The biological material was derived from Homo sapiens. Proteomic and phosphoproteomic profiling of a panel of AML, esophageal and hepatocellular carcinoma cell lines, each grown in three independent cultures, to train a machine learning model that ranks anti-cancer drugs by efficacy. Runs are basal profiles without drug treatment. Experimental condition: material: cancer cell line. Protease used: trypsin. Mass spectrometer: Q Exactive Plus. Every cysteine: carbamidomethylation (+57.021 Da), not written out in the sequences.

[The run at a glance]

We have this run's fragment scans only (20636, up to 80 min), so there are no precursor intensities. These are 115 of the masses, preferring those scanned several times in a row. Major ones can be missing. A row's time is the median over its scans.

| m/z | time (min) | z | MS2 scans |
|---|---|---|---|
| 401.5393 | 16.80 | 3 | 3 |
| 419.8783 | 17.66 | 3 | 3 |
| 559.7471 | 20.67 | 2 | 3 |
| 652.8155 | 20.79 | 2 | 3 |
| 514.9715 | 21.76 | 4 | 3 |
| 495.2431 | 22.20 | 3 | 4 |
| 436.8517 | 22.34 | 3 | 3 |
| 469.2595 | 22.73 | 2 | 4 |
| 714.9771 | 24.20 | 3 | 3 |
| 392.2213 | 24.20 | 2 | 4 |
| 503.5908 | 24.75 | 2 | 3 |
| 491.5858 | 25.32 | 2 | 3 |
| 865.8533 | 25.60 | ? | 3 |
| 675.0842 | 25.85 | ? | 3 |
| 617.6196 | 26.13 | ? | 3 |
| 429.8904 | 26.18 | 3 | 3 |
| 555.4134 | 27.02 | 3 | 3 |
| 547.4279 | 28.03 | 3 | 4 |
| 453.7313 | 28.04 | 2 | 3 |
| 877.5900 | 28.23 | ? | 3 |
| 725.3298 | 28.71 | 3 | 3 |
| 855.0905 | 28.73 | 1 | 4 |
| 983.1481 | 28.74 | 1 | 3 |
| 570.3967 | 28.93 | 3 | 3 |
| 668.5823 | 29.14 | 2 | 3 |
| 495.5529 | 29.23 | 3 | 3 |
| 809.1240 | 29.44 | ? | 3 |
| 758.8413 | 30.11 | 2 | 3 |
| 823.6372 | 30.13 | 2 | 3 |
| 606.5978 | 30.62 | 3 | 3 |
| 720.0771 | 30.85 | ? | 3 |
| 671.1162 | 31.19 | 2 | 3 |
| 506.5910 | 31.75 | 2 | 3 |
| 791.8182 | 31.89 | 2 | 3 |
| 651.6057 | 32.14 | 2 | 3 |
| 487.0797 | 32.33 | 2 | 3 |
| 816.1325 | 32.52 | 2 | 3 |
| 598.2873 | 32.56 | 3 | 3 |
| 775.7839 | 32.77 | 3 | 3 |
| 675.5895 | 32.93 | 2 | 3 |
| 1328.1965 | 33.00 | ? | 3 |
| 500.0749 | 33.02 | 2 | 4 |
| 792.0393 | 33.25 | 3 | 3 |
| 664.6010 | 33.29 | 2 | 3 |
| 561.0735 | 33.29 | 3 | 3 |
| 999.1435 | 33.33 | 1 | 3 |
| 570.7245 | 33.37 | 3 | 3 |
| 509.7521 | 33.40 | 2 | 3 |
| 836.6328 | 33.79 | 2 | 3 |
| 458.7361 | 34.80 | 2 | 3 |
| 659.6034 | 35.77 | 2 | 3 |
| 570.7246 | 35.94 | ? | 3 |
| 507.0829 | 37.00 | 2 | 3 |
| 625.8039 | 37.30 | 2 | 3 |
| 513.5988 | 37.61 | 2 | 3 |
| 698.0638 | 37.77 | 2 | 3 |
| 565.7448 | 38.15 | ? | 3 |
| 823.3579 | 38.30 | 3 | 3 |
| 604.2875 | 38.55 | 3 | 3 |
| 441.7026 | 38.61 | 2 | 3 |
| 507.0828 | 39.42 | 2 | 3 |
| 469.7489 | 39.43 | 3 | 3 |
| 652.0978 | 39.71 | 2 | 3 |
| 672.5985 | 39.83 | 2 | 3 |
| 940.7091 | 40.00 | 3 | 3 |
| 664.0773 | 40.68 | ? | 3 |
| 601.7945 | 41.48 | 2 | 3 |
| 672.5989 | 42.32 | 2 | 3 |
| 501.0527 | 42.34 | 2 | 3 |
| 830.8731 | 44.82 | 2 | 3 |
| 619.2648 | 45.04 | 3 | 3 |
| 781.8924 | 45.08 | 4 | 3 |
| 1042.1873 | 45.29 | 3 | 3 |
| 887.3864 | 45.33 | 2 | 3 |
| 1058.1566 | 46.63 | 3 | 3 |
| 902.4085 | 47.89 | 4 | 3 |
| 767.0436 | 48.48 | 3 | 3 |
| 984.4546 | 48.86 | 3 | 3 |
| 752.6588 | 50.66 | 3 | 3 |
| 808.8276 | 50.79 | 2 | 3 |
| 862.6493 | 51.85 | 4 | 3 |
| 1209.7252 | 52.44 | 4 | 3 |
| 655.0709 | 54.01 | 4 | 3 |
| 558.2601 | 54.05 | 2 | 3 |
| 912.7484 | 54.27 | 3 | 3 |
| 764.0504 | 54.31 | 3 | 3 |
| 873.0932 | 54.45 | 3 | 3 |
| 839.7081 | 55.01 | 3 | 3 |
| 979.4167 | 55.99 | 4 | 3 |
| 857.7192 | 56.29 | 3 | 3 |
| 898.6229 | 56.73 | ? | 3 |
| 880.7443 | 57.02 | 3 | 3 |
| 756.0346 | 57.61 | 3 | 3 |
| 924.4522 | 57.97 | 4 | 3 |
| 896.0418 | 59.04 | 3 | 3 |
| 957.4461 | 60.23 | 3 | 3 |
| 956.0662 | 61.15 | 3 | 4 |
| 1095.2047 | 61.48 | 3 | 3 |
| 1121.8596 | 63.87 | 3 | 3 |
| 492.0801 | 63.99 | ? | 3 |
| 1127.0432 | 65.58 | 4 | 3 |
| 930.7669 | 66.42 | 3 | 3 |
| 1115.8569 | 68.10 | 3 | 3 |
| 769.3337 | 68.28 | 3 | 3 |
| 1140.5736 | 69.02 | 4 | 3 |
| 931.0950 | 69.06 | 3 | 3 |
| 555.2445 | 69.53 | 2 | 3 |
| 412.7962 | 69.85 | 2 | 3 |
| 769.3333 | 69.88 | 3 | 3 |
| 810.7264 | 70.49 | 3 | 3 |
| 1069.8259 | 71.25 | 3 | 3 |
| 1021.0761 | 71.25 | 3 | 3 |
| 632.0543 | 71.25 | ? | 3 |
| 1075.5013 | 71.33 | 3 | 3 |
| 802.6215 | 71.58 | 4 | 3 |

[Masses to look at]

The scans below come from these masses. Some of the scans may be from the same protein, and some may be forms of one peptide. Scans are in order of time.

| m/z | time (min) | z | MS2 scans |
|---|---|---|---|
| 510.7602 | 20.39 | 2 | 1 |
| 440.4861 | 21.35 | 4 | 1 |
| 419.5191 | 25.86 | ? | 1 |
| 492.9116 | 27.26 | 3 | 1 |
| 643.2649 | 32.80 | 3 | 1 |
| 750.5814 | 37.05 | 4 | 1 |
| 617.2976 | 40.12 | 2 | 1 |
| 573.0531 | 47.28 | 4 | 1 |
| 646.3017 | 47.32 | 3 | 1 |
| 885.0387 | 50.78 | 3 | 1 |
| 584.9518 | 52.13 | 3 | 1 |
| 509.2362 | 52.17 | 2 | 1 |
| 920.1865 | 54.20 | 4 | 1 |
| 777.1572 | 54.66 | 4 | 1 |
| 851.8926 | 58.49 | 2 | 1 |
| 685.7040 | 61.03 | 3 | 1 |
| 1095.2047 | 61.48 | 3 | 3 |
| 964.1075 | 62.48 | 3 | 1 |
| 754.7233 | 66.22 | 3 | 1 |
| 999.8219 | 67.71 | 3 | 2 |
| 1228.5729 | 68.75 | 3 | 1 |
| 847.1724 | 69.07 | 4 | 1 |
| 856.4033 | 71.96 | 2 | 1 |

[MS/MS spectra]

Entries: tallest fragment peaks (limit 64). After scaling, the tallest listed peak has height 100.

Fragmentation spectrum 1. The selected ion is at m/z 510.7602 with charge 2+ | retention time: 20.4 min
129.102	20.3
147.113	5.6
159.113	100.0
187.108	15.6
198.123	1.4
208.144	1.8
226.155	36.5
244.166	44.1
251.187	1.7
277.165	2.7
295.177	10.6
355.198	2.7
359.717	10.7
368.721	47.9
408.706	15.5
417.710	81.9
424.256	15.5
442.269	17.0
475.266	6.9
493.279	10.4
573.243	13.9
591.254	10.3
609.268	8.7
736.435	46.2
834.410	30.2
Ion assignments:
y1 +K: 147.11
y2 +P: 244.17
y4 +PT: 442.27
y5 +S[+79.9663]: 609.27
y7 +PK: 834.41
y7^2+: 417.71
b2 +SV: 187.11
y1-18: 129.10
y2-18: 226.16
y4-18: 424.26
y5-18: 591.25
y7-98: 736.44
y7-98^2+: 368.72
y7-18^2+: 408.71
a2: 159.11
Proposed sequence: SVPKS[+79.9663]PTPK 90%; else SVPKSPT[+79.9663]PK 10%
These differ only in where the modification sits.
Protein: Alpha-parvin (PARVA, Q9NVD7)

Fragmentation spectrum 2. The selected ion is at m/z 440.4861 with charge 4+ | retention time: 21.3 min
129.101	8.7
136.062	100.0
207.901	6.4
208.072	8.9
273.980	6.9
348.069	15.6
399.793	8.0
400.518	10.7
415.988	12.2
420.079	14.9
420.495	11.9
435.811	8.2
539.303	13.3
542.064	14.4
Ion assignments: no assignments
Proposed sequence: no peptide assigned

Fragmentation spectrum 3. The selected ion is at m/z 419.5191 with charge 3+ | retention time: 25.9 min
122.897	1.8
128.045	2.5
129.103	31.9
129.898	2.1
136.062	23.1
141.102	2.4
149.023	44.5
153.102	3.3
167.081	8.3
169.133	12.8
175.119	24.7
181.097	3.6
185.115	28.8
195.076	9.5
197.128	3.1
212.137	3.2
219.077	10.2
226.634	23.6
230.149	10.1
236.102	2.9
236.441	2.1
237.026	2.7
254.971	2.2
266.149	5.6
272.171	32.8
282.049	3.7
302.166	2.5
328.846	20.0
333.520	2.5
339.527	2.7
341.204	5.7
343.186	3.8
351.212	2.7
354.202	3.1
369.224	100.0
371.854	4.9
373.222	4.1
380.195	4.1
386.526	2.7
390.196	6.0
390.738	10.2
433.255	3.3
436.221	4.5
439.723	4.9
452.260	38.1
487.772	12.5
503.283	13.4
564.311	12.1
Ion assignments:
y1 +R: 175.12
y2 +P: 272.17
y3 +P: 369.22
y3^2+: 185.12
y6^2+ +TKT[+79.9663]: 390.20
y7^2+ +V: 439.72
b2 +NS[+79.9663]: 282.05
y3-18: 351.21
y4-98: 452.26
y4-98^2+: 226.63
y6-98^2+: 341.20
y7-98^2+: 390.74
b4-98: 380.20
internal PV-28: 169.13
internal PV: 197.13
internal TK-18: 212.14
internal TK: 230.15
Proposed sequence: NS[+79.9663]PVTKT[+79.9663]PPR 98%
Protein: Eukaryotic translation initiation factor 4E-binding protein 1 (EIF4EBP1, Q13541)

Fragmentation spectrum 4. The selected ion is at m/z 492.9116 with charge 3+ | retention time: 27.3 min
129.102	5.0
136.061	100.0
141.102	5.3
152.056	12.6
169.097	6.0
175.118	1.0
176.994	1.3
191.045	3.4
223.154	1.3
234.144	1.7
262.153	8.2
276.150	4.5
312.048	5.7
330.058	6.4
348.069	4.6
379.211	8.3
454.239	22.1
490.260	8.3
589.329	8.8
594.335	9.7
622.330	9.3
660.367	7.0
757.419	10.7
Ion assignments:
y2 +SK: 234.14
y5 +AGQ: 490.26
y6 +V: 589.33
y7 +A: 660.37
y8 +P: 757.42
y8^2+: 379.21
y1-18: 129.10
b4-98: 454.24
b5-98^2+: 276.15
b6-98: 622.33
Proposed sequence: REVS[+79.9663]PAPAVAGQSK 99%
Protein: Signal-induced proliferation-associated 1-like protein 3 (SIPA1L3, O60292)

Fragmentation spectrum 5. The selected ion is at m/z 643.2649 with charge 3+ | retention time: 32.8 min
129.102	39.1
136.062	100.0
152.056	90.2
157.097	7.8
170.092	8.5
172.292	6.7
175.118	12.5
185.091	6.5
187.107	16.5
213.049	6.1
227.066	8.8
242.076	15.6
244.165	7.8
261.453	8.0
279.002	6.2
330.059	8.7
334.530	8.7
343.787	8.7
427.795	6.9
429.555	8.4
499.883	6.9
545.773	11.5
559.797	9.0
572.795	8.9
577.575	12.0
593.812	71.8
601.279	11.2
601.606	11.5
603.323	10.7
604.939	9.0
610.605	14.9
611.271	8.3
Ion assignments: no assignments
Proposed sequence: not identified

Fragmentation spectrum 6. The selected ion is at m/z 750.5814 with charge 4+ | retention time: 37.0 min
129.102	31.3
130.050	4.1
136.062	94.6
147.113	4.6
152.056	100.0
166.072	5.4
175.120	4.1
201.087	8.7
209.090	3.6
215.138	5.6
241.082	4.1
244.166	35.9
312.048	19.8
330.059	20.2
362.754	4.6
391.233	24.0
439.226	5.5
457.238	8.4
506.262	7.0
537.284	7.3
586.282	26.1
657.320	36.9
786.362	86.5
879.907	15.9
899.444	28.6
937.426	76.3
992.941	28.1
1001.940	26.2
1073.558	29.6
Ion assignments:
y1 +K: 147.11
y2 +P: 244.17
y3 +F: 391.23
y4 +D: 506.26
y7^2+ +KQD: 439.23
y9 +PV: 1073.56
y9^2+: 537.28
b5: 457.24
b6 +E: 586.28
b7 +A: 657.32
b8 +E: 786.36
b9 +L: 899.44
y1-18: 129.10
y15-98^2+: 879.91
y16-98^2+: 937.43
y17-98^2+: 1001.94
internal AE: 201.09
Proposed sequence: KGAAEEAELEDS[+79.9663]DDEEKPVKQDDFPK 99%
Protein: Tuftelin-interacting protein 11 (TFIP11, Q9UBB9)

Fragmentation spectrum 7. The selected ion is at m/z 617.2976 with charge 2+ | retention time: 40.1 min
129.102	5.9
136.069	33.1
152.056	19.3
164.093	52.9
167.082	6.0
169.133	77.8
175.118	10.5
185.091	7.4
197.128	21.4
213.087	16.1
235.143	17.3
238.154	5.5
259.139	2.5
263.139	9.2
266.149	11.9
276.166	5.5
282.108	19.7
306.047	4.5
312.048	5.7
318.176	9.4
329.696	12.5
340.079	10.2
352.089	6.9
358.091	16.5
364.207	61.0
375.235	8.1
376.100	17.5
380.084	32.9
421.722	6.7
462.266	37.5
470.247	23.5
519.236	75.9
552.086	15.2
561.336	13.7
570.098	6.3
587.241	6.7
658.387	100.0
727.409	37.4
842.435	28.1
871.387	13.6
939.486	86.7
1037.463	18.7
Ion assignments:
y1 +R: 175.12
y2 +T: 276.17
y3 +V: 375.24
y4 +S: 462.27
y5 +V: 561.34
y6 +P: 658.39
y6^2+: 329.70
y9 +PDS[+79.9663]: 1037.46
y9^2+: 519.24
b2 +PV: 197.13
y2-17: 259.14
y7-98: 727.41
y7-98^2+: 364.21
y8-98: 842.44
y8-98^2+: 421.72
y9-98: 939.49
y9-98^2+: 470.25
a2: 169.13
internal PD-28: 185.09
internal PD: 213.09
internal PDS[+79.9663]: 380.08
Proposed sequence: PVPDS[+79.9663]PVSVTR 99%
Protein: Solute carrier family 26 member 6 (SLC26A6, Q9BXS9)

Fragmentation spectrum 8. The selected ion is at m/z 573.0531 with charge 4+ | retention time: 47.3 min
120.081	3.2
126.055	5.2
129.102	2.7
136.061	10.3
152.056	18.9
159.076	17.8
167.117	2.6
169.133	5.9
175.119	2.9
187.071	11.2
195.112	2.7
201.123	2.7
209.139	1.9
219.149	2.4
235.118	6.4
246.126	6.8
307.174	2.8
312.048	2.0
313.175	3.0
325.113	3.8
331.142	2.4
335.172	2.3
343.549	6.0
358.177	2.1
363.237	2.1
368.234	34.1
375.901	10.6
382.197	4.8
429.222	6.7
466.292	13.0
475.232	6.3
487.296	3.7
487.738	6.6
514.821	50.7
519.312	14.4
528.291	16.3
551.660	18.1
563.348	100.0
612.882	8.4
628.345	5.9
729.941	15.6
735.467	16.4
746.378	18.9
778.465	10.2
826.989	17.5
Ion assignments:
y1 +R: 175.12
y6: 735.47
y6^2+: 368.23
y8^2+ +PV: 466.29
y9^2+ +P: 514.82
y9^3+: 343.55
y10^2+ +P: 563.35
y10^3+: 375.90
y11^2+ +V: 612.88
y13^2+ +PH: 729.94
y14^2+ +P: 778.47
y14^3+: 519.31
y15^2+ +P: 826.99
y15^3+: 551.66
b2 +DA: 187.07
a2: 159.08
internal PP-28: 167.12
internal PP: 195.11
internal PH: 235.12
internal PPPH: 429.22
internal PPPHV: 528.29
Proposed sequence: DASS[+79.9663]PVPPPHVPPPVPPLRPR 80%; else DAS[+79.9663]SPVPPPHVPPPVPPLRPR 20%
These differ only in where the modification sits.
Protein: Sorbin and SH3 domain-containing protein 2 (SORBS2, O94875)

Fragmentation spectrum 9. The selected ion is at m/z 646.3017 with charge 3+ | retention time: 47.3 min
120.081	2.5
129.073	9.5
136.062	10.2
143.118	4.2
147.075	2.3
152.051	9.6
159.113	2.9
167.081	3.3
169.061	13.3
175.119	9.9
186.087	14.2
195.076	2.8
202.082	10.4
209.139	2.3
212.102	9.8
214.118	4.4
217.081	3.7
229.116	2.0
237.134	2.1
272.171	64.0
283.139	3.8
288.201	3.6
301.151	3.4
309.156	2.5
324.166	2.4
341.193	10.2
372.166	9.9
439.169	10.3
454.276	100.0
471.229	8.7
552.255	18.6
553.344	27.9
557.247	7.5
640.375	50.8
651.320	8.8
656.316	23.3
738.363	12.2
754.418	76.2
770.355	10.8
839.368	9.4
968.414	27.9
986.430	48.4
Ion assignments:
y1 +R: 175.12
y2 +P: 272.17
y3 +S[+79.9663]: 439.17
y4 +L: 552.26
y5 +V: 651.32
b2 +GQ: 186.09
b5 +SFH: 557.25
b6 +V: 656.32
b7 +N: 770.36
b9 +SE: 986.43
y3-98: 341.19
y4-98: 454.28
y5-98: 553.34
y6-98: 640.38
y7-98: 754.42
b2-17: 169.06
b8-18: 839.37
b9-18: 968.41
internal NS: 202.08
internal HV-28: 209.14
internal VN: 214.12
internal SE: 217.08
internal EV: 229.12
internal HV: 237.13
internal VNS-18: 283.14
internal VNS: 301.15
internal SFH: 372.17
immonium F: 120.08
Proposed sequence: GQSFHVNSEVNSVLS[+79.9663]PR 99%
Protein: Pumilio homolog 1 (PUM1, Q14671)

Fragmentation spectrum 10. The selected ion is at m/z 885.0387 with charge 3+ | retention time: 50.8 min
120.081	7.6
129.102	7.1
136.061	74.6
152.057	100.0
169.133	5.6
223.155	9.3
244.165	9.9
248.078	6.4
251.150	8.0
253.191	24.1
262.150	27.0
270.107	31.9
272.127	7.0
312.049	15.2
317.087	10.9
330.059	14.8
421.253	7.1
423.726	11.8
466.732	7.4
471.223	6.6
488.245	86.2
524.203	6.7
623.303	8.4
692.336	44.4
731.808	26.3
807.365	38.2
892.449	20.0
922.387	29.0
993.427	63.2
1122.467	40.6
Ion assignments:
y2 +SR: 262.15
y4 +PE: 488.25
y6 +GF: 692.34
y7 +D: 807.37
y8 +D: 922.39
y9 +A: 993.43
y10 +E: 1122.47
y14^2+: 731.81
b2 +HI: 251.15
b4 +GL: 421.25
y4-17: 471.22
b9-98: 892.45
a2: 223.16
internal PGD: 270.11
immonium F: 120.08
Proposed sequence: HIGLDSS[+79.9663]SIGSGPGDAEADDGFPESR 35%; else HIGLDSSS[+79.9663]IGSGPGDAEADDGFPESR 20%; else HIGLDS[+79.9663]SSIGSGPGDAEADDGFPESR 20%; else HIGLDSSSIGS[+79.9663]GPGDAEADDGFPESR 10%
These differ only in where the modification sits.
Protein: Rho-associated protein kinase 2 (ROCK2, O75116)

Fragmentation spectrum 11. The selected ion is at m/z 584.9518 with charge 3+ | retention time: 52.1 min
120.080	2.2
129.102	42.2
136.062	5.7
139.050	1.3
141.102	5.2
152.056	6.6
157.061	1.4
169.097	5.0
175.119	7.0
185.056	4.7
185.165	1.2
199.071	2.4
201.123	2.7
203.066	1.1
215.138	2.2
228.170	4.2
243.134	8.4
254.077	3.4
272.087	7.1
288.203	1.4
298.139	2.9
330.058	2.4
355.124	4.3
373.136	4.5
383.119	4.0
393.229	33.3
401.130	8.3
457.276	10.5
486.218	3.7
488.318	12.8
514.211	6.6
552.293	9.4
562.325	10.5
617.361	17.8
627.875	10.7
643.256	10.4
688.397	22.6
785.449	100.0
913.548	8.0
Ion assignments:
y1 +R: 175.12
y2 +L: 288.20
y4 +SL: 488.32
y5 +E: 617.36
y6 +A: 688.40
y7 +P: 785.45
y7^2+: 393.23
y8 +K: 913.55
y8^2+: 457.28
y11^2+ +LEV: 627.88
b2 +SD: 203.07
y10-18^2+: 562.33
b2-18: 185.06
b3-98: 272.09
b4-98: 401.13
b5-98: 514.21
b6-98: 643.26
parent-98^3+: 552.29
internal PA-28: 141.10
internal PA: 169.10
internal SL: 201.12
internal EL-28: 215.14
internal VK: 228.17
internal EL: 243.13
internal PAE: 298.14
Proposed sequence: SDS[+79.9663]ELEVKPAESLLR 70%; else S[+79.9663]DSELEVKPAESLLR 30%
These differ only in where the modification sits.
Protein: Phosphatidate phosphatase LPIN2 (LPIN2, Q92539)

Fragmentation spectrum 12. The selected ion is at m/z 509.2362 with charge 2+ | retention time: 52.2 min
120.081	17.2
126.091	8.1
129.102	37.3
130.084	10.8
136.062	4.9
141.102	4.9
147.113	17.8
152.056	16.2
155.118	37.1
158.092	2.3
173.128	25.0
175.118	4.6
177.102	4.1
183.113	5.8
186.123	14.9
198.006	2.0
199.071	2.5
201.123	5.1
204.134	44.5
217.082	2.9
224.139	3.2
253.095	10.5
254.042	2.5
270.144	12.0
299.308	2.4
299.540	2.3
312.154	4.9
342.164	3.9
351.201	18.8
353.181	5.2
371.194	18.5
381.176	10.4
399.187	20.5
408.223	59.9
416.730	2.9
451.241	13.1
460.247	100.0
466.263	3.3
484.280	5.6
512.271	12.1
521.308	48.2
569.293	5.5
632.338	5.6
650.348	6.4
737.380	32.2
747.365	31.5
Ion assignments:
y1 +K: 147.11
y2 +G: 204.13
y3 +F: 351.20
y4 +G: 408.22
y5 +I: 521.31
y6 +E: 650.35
y7 +S: 737.38
y1-18: 129.10
y1-17: 130.08
y2-18: 186.12
y6-18: 632.34
y8-18^2+: 416.73
b2-98: 183.11
b3-98: 270.14
b4-98: 399.19
b5-98: 512.27
b6-98: 569.29
a2: 253.10
parent-98^2+: 460.25
internal LS-28: 173.13
internal SE-18: 199.07
internal LS: 201.12
internal SE: 217.08
immonium F: 120.08
Proposed sequence: S[+79.9663]LSEIGFGK 85%; else SLS[+79.9663]EIGFGK 10%
These differ only in where the modification sits.
Protein: Cyclin-dependent kinase 16 (CDK16, Q00536) (or a close relative)

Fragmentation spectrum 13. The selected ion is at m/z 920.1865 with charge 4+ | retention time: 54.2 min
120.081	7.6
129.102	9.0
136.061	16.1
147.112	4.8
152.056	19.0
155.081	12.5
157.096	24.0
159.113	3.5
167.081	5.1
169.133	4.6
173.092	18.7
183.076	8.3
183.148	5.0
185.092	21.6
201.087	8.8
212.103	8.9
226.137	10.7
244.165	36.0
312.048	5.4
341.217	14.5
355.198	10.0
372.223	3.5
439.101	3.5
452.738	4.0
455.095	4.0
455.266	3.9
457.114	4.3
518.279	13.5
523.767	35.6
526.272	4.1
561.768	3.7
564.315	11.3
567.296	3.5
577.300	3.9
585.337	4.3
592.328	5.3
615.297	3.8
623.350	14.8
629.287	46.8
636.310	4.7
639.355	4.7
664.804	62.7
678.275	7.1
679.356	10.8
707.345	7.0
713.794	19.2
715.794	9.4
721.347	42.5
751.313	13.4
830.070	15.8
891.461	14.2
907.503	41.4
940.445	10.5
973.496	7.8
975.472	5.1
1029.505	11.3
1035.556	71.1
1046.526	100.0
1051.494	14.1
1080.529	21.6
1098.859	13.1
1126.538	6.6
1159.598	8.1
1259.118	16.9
Ion assignments:
y1 +K: 147.11
y2 +P: 244.17
y3 +Q: 372.22
y5 +NV: 585.34
y9: 1035.56
y9^2+: 518.28
b2 +EA: 201.09
y1-18: 129.10
y3-17: 355.20
y16-17^2+: 940.45
y17-98^2+: 973.50
y22-98^2+: 1259.12
b2-18: 183.08
b6-18: 577.30
b12-17^2+: 636.31
a2: 173.09
internal PLMI: 455.27
internal PSPLM: 526.27
internal PLMIH: 592.33
internal PSPLMI: 639.36
internal PLMIHS: 679.36
immonium F: 120.08
Proposed sequence: EAPSPLMIHSPQMSQFQSLTHQS[+79.9663]PPQQNVQPK 60%; else EAPSPLMIHSPQMSQFQS[+79.9663]LTHQSPPQQNVQPK 10%; else EAPSPLMIHSPQMSQFQSLT[+79.9663]HQSPPQQNVQPK 5%
These differ only in where the modification sits.
Protein: Bromodomain-containing protein 4 (BRD4, O60885), if the peptide is right

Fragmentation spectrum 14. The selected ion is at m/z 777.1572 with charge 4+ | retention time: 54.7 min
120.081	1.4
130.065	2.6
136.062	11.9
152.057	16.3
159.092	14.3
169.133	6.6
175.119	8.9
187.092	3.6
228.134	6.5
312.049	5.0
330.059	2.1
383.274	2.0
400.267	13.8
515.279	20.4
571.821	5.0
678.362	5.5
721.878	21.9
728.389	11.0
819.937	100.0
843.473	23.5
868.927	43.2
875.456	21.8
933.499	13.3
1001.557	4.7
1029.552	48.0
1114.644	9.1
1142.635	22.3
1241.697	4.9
Ion assignments:
y1 +R: 175.12
y3 +PK: 400.27
y16^2+: 868.93
b3 +LIR: 383.27
b7: 843.47
b8 +W: 1029.55
b8^2+: 515.28
b9 +I: 1142.64
b9^2+: 571.82
b10 +V: 1241.70
y13-98^2+: 678.36
y14-98^2+: 721.88
y16-98^2+: 819.94
y18-98^2+: 933.50
a8: 1001.56
a9: 1114.64
internal VQ: 228.13
immonium W: 159.09
Proposed sequence: LIRPEYAWIVQPVSGAVYDRPGAS[+79.9663]PKR 90%
Protein: Nuclear pore complex protein Nup160 (NUP160, Q12769)

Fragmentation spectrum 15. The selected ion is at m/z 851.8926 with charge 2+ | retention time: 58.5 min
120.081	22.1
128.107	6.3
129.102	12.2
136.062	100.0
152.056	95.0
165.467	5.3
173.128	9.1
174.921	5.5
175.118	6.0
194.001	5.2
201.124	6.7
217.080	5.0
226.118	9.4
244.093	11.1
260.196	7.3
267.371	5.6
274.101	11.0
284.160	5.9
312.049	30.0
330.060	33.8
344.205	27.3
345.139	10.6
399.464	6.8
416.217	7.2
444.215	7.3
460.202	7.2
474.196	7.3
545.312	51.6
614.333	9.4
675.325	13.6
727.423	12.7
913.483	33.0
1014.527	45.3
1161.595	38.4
Ion assignments: no assignments
Proposed sequence: unassigned

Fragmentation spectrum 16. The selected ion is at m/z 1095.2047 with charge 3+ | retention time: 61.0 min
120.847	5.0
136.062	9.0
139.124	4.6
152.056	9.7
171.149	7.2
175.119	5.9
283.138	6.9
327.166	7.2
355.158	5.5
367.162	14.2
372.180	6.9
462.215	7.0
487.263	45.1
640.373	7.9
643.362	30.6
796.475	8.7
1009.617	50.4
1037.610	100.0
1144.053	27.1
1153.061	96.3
Ion assignments:
y1 +R: 175.12
y5: 487.26
b6: 640.37
b8 +GV: 796.48
b10 +QL: 1037.61
a10: 1009.62
internal PPGD: 367.16
Proposed sequence: RVVLGDGVQLPPGDYSTTPGGTLFSTT[+79.9663]PGGTR 25%; else RVVLGDGVQLPPGDYSTTPGGTLFS[+79.9663]TTPGGTR 15%; else RVVLGDGVQLPPGDYSTTPGGTLFST[+79.9663]TPGGTR 5%
These differ only in where the modification sits.
Protein: Eukaryotic translation initiation factor 4E-binding protein 1 (EIF4EBP1, Q13541), if the peptide is right

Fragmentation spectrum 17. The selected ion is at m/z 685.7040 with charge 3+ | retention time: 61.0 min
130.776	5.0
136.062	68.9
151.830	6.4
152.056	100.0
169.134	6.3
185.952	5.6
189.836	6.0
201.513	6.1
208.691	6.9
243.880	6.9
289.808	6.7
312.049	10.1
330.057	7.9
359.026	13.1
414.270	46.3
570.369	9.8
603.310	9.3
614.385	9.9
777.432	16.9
Ion assignments:
y4: 414.27
y6 +SL: 614.39
b7: 777.43
Proposed sequence: RQQPPLGPSSS[+79.9663]LLSLPGLK 20%; else RQQPPLGPS[+79.9663]SSLLSLPGLK 20%; else RQQPPLGPSS[+79.9663]SLLSLPGLK 15%
These differ only in where the modification sits.
Protein: TBC1 domain family member 10B (TBC1D10B, Q4KMP7), if the peptide is right

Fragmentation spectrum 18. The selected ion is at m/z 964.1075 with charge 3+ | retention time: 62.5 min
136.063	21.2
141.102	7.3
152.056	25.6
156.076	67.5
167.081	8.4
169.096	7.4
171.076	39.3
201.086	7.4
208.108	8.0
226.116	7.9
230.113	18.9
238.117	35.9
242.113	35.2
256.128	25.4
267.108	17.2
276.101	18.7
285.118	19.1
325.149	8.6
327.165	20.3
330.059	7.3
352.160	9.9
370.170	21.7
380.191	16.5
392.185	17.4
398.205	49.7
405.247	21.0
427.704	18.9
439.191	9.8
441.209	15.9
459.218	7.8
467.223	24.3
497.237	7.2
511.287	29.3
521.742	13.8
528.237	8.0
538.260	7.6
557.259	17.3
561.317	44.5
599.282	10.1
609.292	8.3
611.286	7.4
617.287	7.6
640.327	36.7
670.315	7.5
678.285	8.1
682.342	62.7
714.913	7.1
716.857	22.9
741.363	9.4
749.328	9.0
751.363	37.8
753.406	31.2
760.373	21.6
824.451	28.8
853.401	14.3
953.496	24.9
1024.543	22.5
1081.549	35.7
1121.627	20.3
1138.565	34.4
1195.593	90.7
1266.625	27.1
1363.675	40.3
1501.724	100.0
Ion assignments:
y1 +H: 156.08
y2 +E: 285.12
y3 +L: 398.21
y4 +L: 511.29
y5 +E: 640.33
y6 +L: 753.41
y7 +A: 824.45
y8 +E: 953.50
y9 +A: 1024.54
y10 +G: 1081.55
y11 +G: 1138.57
y12 +G: 1195.59
y13 +A: 1266.63
y14 +P: 1363.68
y14^2+: 682.34
y2-18: 267.11
y3-18: 380.19
y15-18^2+: 716.86
y16-18^2+: 760.37
b2-98: 171.08
b3-98: 242.11
b6-98: 497.24
internal AP-28: 141.10
internal AP: 169.10
internal AE: 201.09
internal PAG: 226.12
internal SAA: 230.11
internal APS-18: 238.12
internal APS: 256.13
internal APSA: 327.17
Proposed sequence: S[+79.9663]TAPSAAASASASAAASSPAGGGAEALELLEH 40%; else STAPSAAAS[+79.9663]ASASAAASSPAGGGAEALELLEH 20%; else ST[+79.9663]APSAAASASASAAASSPAGGGAEALELLEH 10%; else STAPS[+79.9663]AAASASASAAASSPAGGGAEALELLEH 10%
These differ only in where the modification sits.
Protein: Transcription intermediary factor 1-beta (TRIM28, Q13263), if the peptide is right

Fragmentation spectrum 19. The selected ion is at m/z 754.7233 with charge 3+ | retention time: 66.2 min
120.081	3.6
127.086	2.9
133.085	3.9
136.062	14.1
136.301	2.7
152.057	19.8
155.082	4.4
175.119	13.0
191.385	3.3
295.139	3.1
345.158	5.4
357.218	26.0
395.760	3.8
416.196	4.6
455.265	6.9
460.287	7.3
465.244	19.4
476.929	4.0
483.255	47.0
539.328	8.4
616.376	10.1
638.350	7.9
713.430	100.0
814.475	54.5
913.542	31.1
Ion assignments:
y1 +R: 175.12
y4 +ATI: 460.29
y6 +GV: 616.38
y7 +P: 713.43
y7^2+: 357.22
y8 +T: 814.48
y9 +V: 913.54
b6-98: 483.26
internal GP-28: 127.09
internal GP: 155.08
Proposed sequence: AS[+79.9663]TAGLPTTLGPAMVTPGVATIR 55%; else AST[+79.9663]AGLPTTLGPAMVTPGVATIR 25%
These differ only in where the modification sits.
Protein: Protein MTSS 1 (MTSS1, O43312), if the peptide is right

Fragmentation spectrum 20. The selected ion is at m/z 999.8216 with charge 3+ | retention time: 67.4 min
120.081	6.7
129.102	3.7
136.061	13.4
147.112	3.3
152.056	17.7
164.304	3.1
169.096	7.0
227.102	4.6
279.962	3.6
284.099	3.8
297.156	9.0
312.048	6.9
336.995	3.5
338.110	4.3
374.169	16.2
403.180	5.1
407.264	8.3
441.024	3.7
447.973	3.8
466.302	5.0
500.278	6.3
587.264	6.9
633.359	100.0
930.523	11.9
Ion assignments:
y1 +K: 147.11
y3 +FL: 407.26
y5 +PE: 633.36
y8 +PTV: 930.52
b4: 403.18
b6 +PS: 587.26
y1-18: 129.10
y9-98^2+: 500.28
b2-18: 169.10
internal PE: 227.10
internal PAQ: 297.16
internal PEF: 374.17
immonium F: 120.08
Proposed sequence: VSESPSPVTTNTPAQFASVS[+79.9663]PTVPEFLK 85%
Protein: Myocardin-related transcription factor B (MRTFB, Q9ULH7)

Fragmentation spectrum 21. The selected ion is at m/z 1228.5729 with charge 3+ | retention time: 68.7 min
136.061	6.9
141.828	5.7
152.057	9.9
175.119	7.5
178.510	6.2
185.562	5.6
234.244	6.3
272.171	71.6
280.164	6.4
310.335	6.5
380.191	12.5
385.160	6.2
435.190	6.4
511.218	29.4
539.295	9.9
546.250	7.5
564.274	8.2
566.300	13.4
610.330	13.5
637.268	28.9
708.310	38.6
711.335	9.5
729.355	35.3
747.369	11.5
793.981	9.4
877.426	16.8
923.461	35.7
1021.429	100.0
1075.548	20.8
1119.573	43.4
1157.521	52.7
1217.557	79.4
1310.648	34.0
Ion assignments:
y1 +R: 175.12
y2 +P: 272.17
y5 +PTS[+79.9663]: 637.27
y6 +A: 708.31
y9 +PTD: 1021.43
y9^2+: 511.22
y11 +PV: 1217.56
b8: 747.37
b14: 1310.65
y5-98: 539.30
y6-98: 610.33
y9-98: 923.46
y11-98: 1119.57
b7-18: 566.30
b8-18: 729.36
internal PGPQ: 380.19
internal SYPS: 435.19
internal PSPGPQ: 564.27
Proposed sequence: GGATPLSYPSPGPQPPGPSWTATFDPVPTDAPTS[+79.9663]PR 55%
Protein: Serine/threonine-protein phosphatase 6 regulatory subunit 1 (PPP6R1, Q9UPN7), if the peptide is right

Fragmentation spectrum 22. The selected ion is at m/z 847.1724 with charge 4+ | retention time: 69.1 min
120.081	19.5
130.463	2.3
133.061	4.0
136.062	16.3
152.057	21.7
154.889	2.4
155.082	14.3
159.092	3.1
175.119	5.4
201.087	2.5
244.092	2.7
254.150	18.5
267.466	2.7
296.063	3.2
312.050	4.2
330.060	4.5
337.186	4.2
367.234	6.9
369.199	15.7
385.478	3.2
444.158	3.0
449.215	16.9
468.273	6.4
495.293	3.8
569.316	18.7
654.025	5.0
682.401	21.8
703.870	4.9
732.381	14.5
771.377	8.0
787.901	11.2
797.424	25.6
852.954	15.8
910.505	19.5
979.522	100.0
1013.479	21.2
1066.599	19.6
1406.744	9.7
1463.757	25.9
Ion assignments:
y1 +R: 175.12
y3 +GH: 369.20
y4 +V: 468.27
y5 +T: 569.32
y6 +L: 682.40
y7 +D: 797.42
y8 +I: 910.51
y10 +GV: 1066.60
y13 +PQD: 1406.74
y13^2+: 703.87
y14 +G: 1463.76
y14^2+: 732.38
y16^2+ +LQ: 852.95
y19^2+ +PGV: 979.52
b3 +AGS[+79.9663]: 296.06
y15-17^2+: 787.90
b6-98: 449.22
b10-98: 771.38
b13-98: 1013.48
internal PG: 155.08
internal QD: 244.09
internal PGV: 254.15
internal PGVL: 367.23
internal PGVLQ: 495.29
immonium F: 120.08
Proposed sequence: AGS[+79.9663]PPGPPGAGGQLGFPGVLQGPQDGVIDLTVGHR 90%
Protein: Sine oculis-binding protein homolog (SOBP, A7XYQ1)

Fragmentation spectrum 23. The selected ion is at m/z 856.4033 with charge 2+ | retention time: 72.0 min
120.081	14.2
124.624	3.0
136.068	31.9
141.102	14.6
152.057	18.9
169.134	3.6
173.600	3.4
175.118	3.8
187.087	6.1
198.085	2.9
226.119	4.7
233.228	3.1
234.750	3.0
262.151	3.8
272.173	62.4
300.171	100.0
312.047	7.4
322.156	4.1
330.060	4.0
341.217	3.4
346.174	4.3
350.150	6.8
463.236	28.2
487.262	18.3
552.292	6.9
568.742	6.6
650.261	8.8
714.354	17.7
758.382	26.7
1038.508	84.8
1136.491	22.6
Ion assignments:
y1 +R: 175.12
y2 +P: 272.17
y5 +PNS[+79.9663]: 650.26
y9: 1136.49
y9^2+: 568.74
b2 +LW: 300.17
b3 +Y: 463.24
y5-98: 552.29
y9-98: 1038.51
internal WY-28: 322.16
internal WY: 350.15
immonium F: 120.08
Proposed sequence: LWYLPFQNPNS[+79.9663]PR 99%
Protein: Isoform 2 of Ataxin-7-like protein 3 (ATXN7L3, Q14CW9-2)

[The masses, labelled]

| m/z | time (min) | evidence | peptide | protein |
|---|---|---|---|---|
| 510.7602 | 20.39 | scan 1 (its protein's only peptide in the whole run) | SVPKS[+79.9663]PTPK (site uncertain) | PARVA (rests on one peptide) |
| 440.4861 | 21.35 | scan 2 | not assigned | - |
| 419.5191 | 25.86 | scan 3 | NS[+79.9663]PVTKT[+79.9663]PPR | EIF4EBP1 |
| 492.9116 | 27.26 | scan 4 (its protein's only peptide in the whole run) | REVS[+79.9663]PAPAVAGQSK | SIPA1L3 (rests on one peptide) |
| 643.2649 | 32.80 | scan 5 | not assigned | - |
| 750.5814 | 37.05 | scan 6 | KGAAEEAELEDS[+79.9663]DDEEKPVKQDDFPK | TFIP11 |
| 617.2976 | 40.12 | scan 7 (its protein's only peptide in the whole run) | PVPDS[+79.9663]PVSVTR | SLC26A6 (rests on one peptide) |
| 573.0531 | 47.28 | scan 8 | DASS[+79.9663]PVPPPHVPPPVPPLRPR (site uncertain) | SORBS2 |
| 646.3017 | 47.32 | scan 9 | GQSFHVNSEVNSVLS[+79.9663]PR | PUM1 |
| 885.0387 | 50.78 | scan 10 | HIGLDSS[+79.9663]SIGSGPGDAEADDGFPESR (site uncertain) | ROCK2 |
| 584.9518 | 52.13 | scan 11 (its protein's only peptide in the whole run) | SDS[+79.9663]ELEVKPAESLLR (site uncertain) | LPIN2 (rests on one peptide) |
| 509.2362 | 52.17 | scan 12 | S[+79.9663]LSEIGFGK (site uncertain) | CDK16 (or a close relative) |
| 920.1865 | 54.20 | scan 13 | EAPSPLMIHSPQMSQFQSLTHQS[+79.9663]PPQQNVQPK (uncertain) | BRD4, if the peptide is right |
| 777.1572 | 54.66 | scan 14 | LIRPEYAWIVQPVSGAVYDRPGAS[+79.9663]PKR | NUP160 |
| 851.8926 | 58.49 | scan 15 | not assigned | - |
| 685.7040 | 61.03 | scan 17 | RQQPPLGPSSS[+79.9663]LLSLPGLK (only a guess) | TBC1D10B, if the peptide is right |
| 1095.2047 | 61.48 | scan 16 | RVVLGDGVQLPPGDYSTTPGGTLFSTT[+79.9663]PGGTR (only a guess) | EIF4EBP1, if the peptide is right |
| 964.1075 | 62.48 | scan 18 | S[+79.9663]TAPSAAASASASAAASSPAGGGAEALELLEH (only a guess) | TRIM28, if the peptide is right |
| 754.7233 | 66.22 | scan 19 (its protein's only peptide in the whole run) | AS[+79.9663]TAGLPTTLGPAMVTPGVATIR (uncertain) | MTSS1, if the peptide is right (rests on one peptide) |
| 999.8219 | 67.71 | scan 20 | VSESPSPVTTNTPAQFASVS[+79.9663]PTVPEFLK | MRTFB |
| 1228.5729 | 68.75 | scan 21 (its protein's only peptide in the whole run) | GGATPLSYPSPGPQPPGPSWTATFDPVPTDAPTS[+79.9663]PR (uncertain) | PPP6R1, if the peptide is right (rests on one peptide) |
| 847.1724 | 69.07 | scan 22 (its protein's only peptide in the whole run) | AGS[+79.9663]PPGPPGAGGQLGFPGVLQGPQDGVIDLTVGHR | SOBP (rests on one peptide) |
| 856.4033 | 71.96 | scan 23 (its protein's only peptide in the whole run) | LWYLPFQNPNS[+79.9663]PR | ATXN7L3 (rests on one peptide) |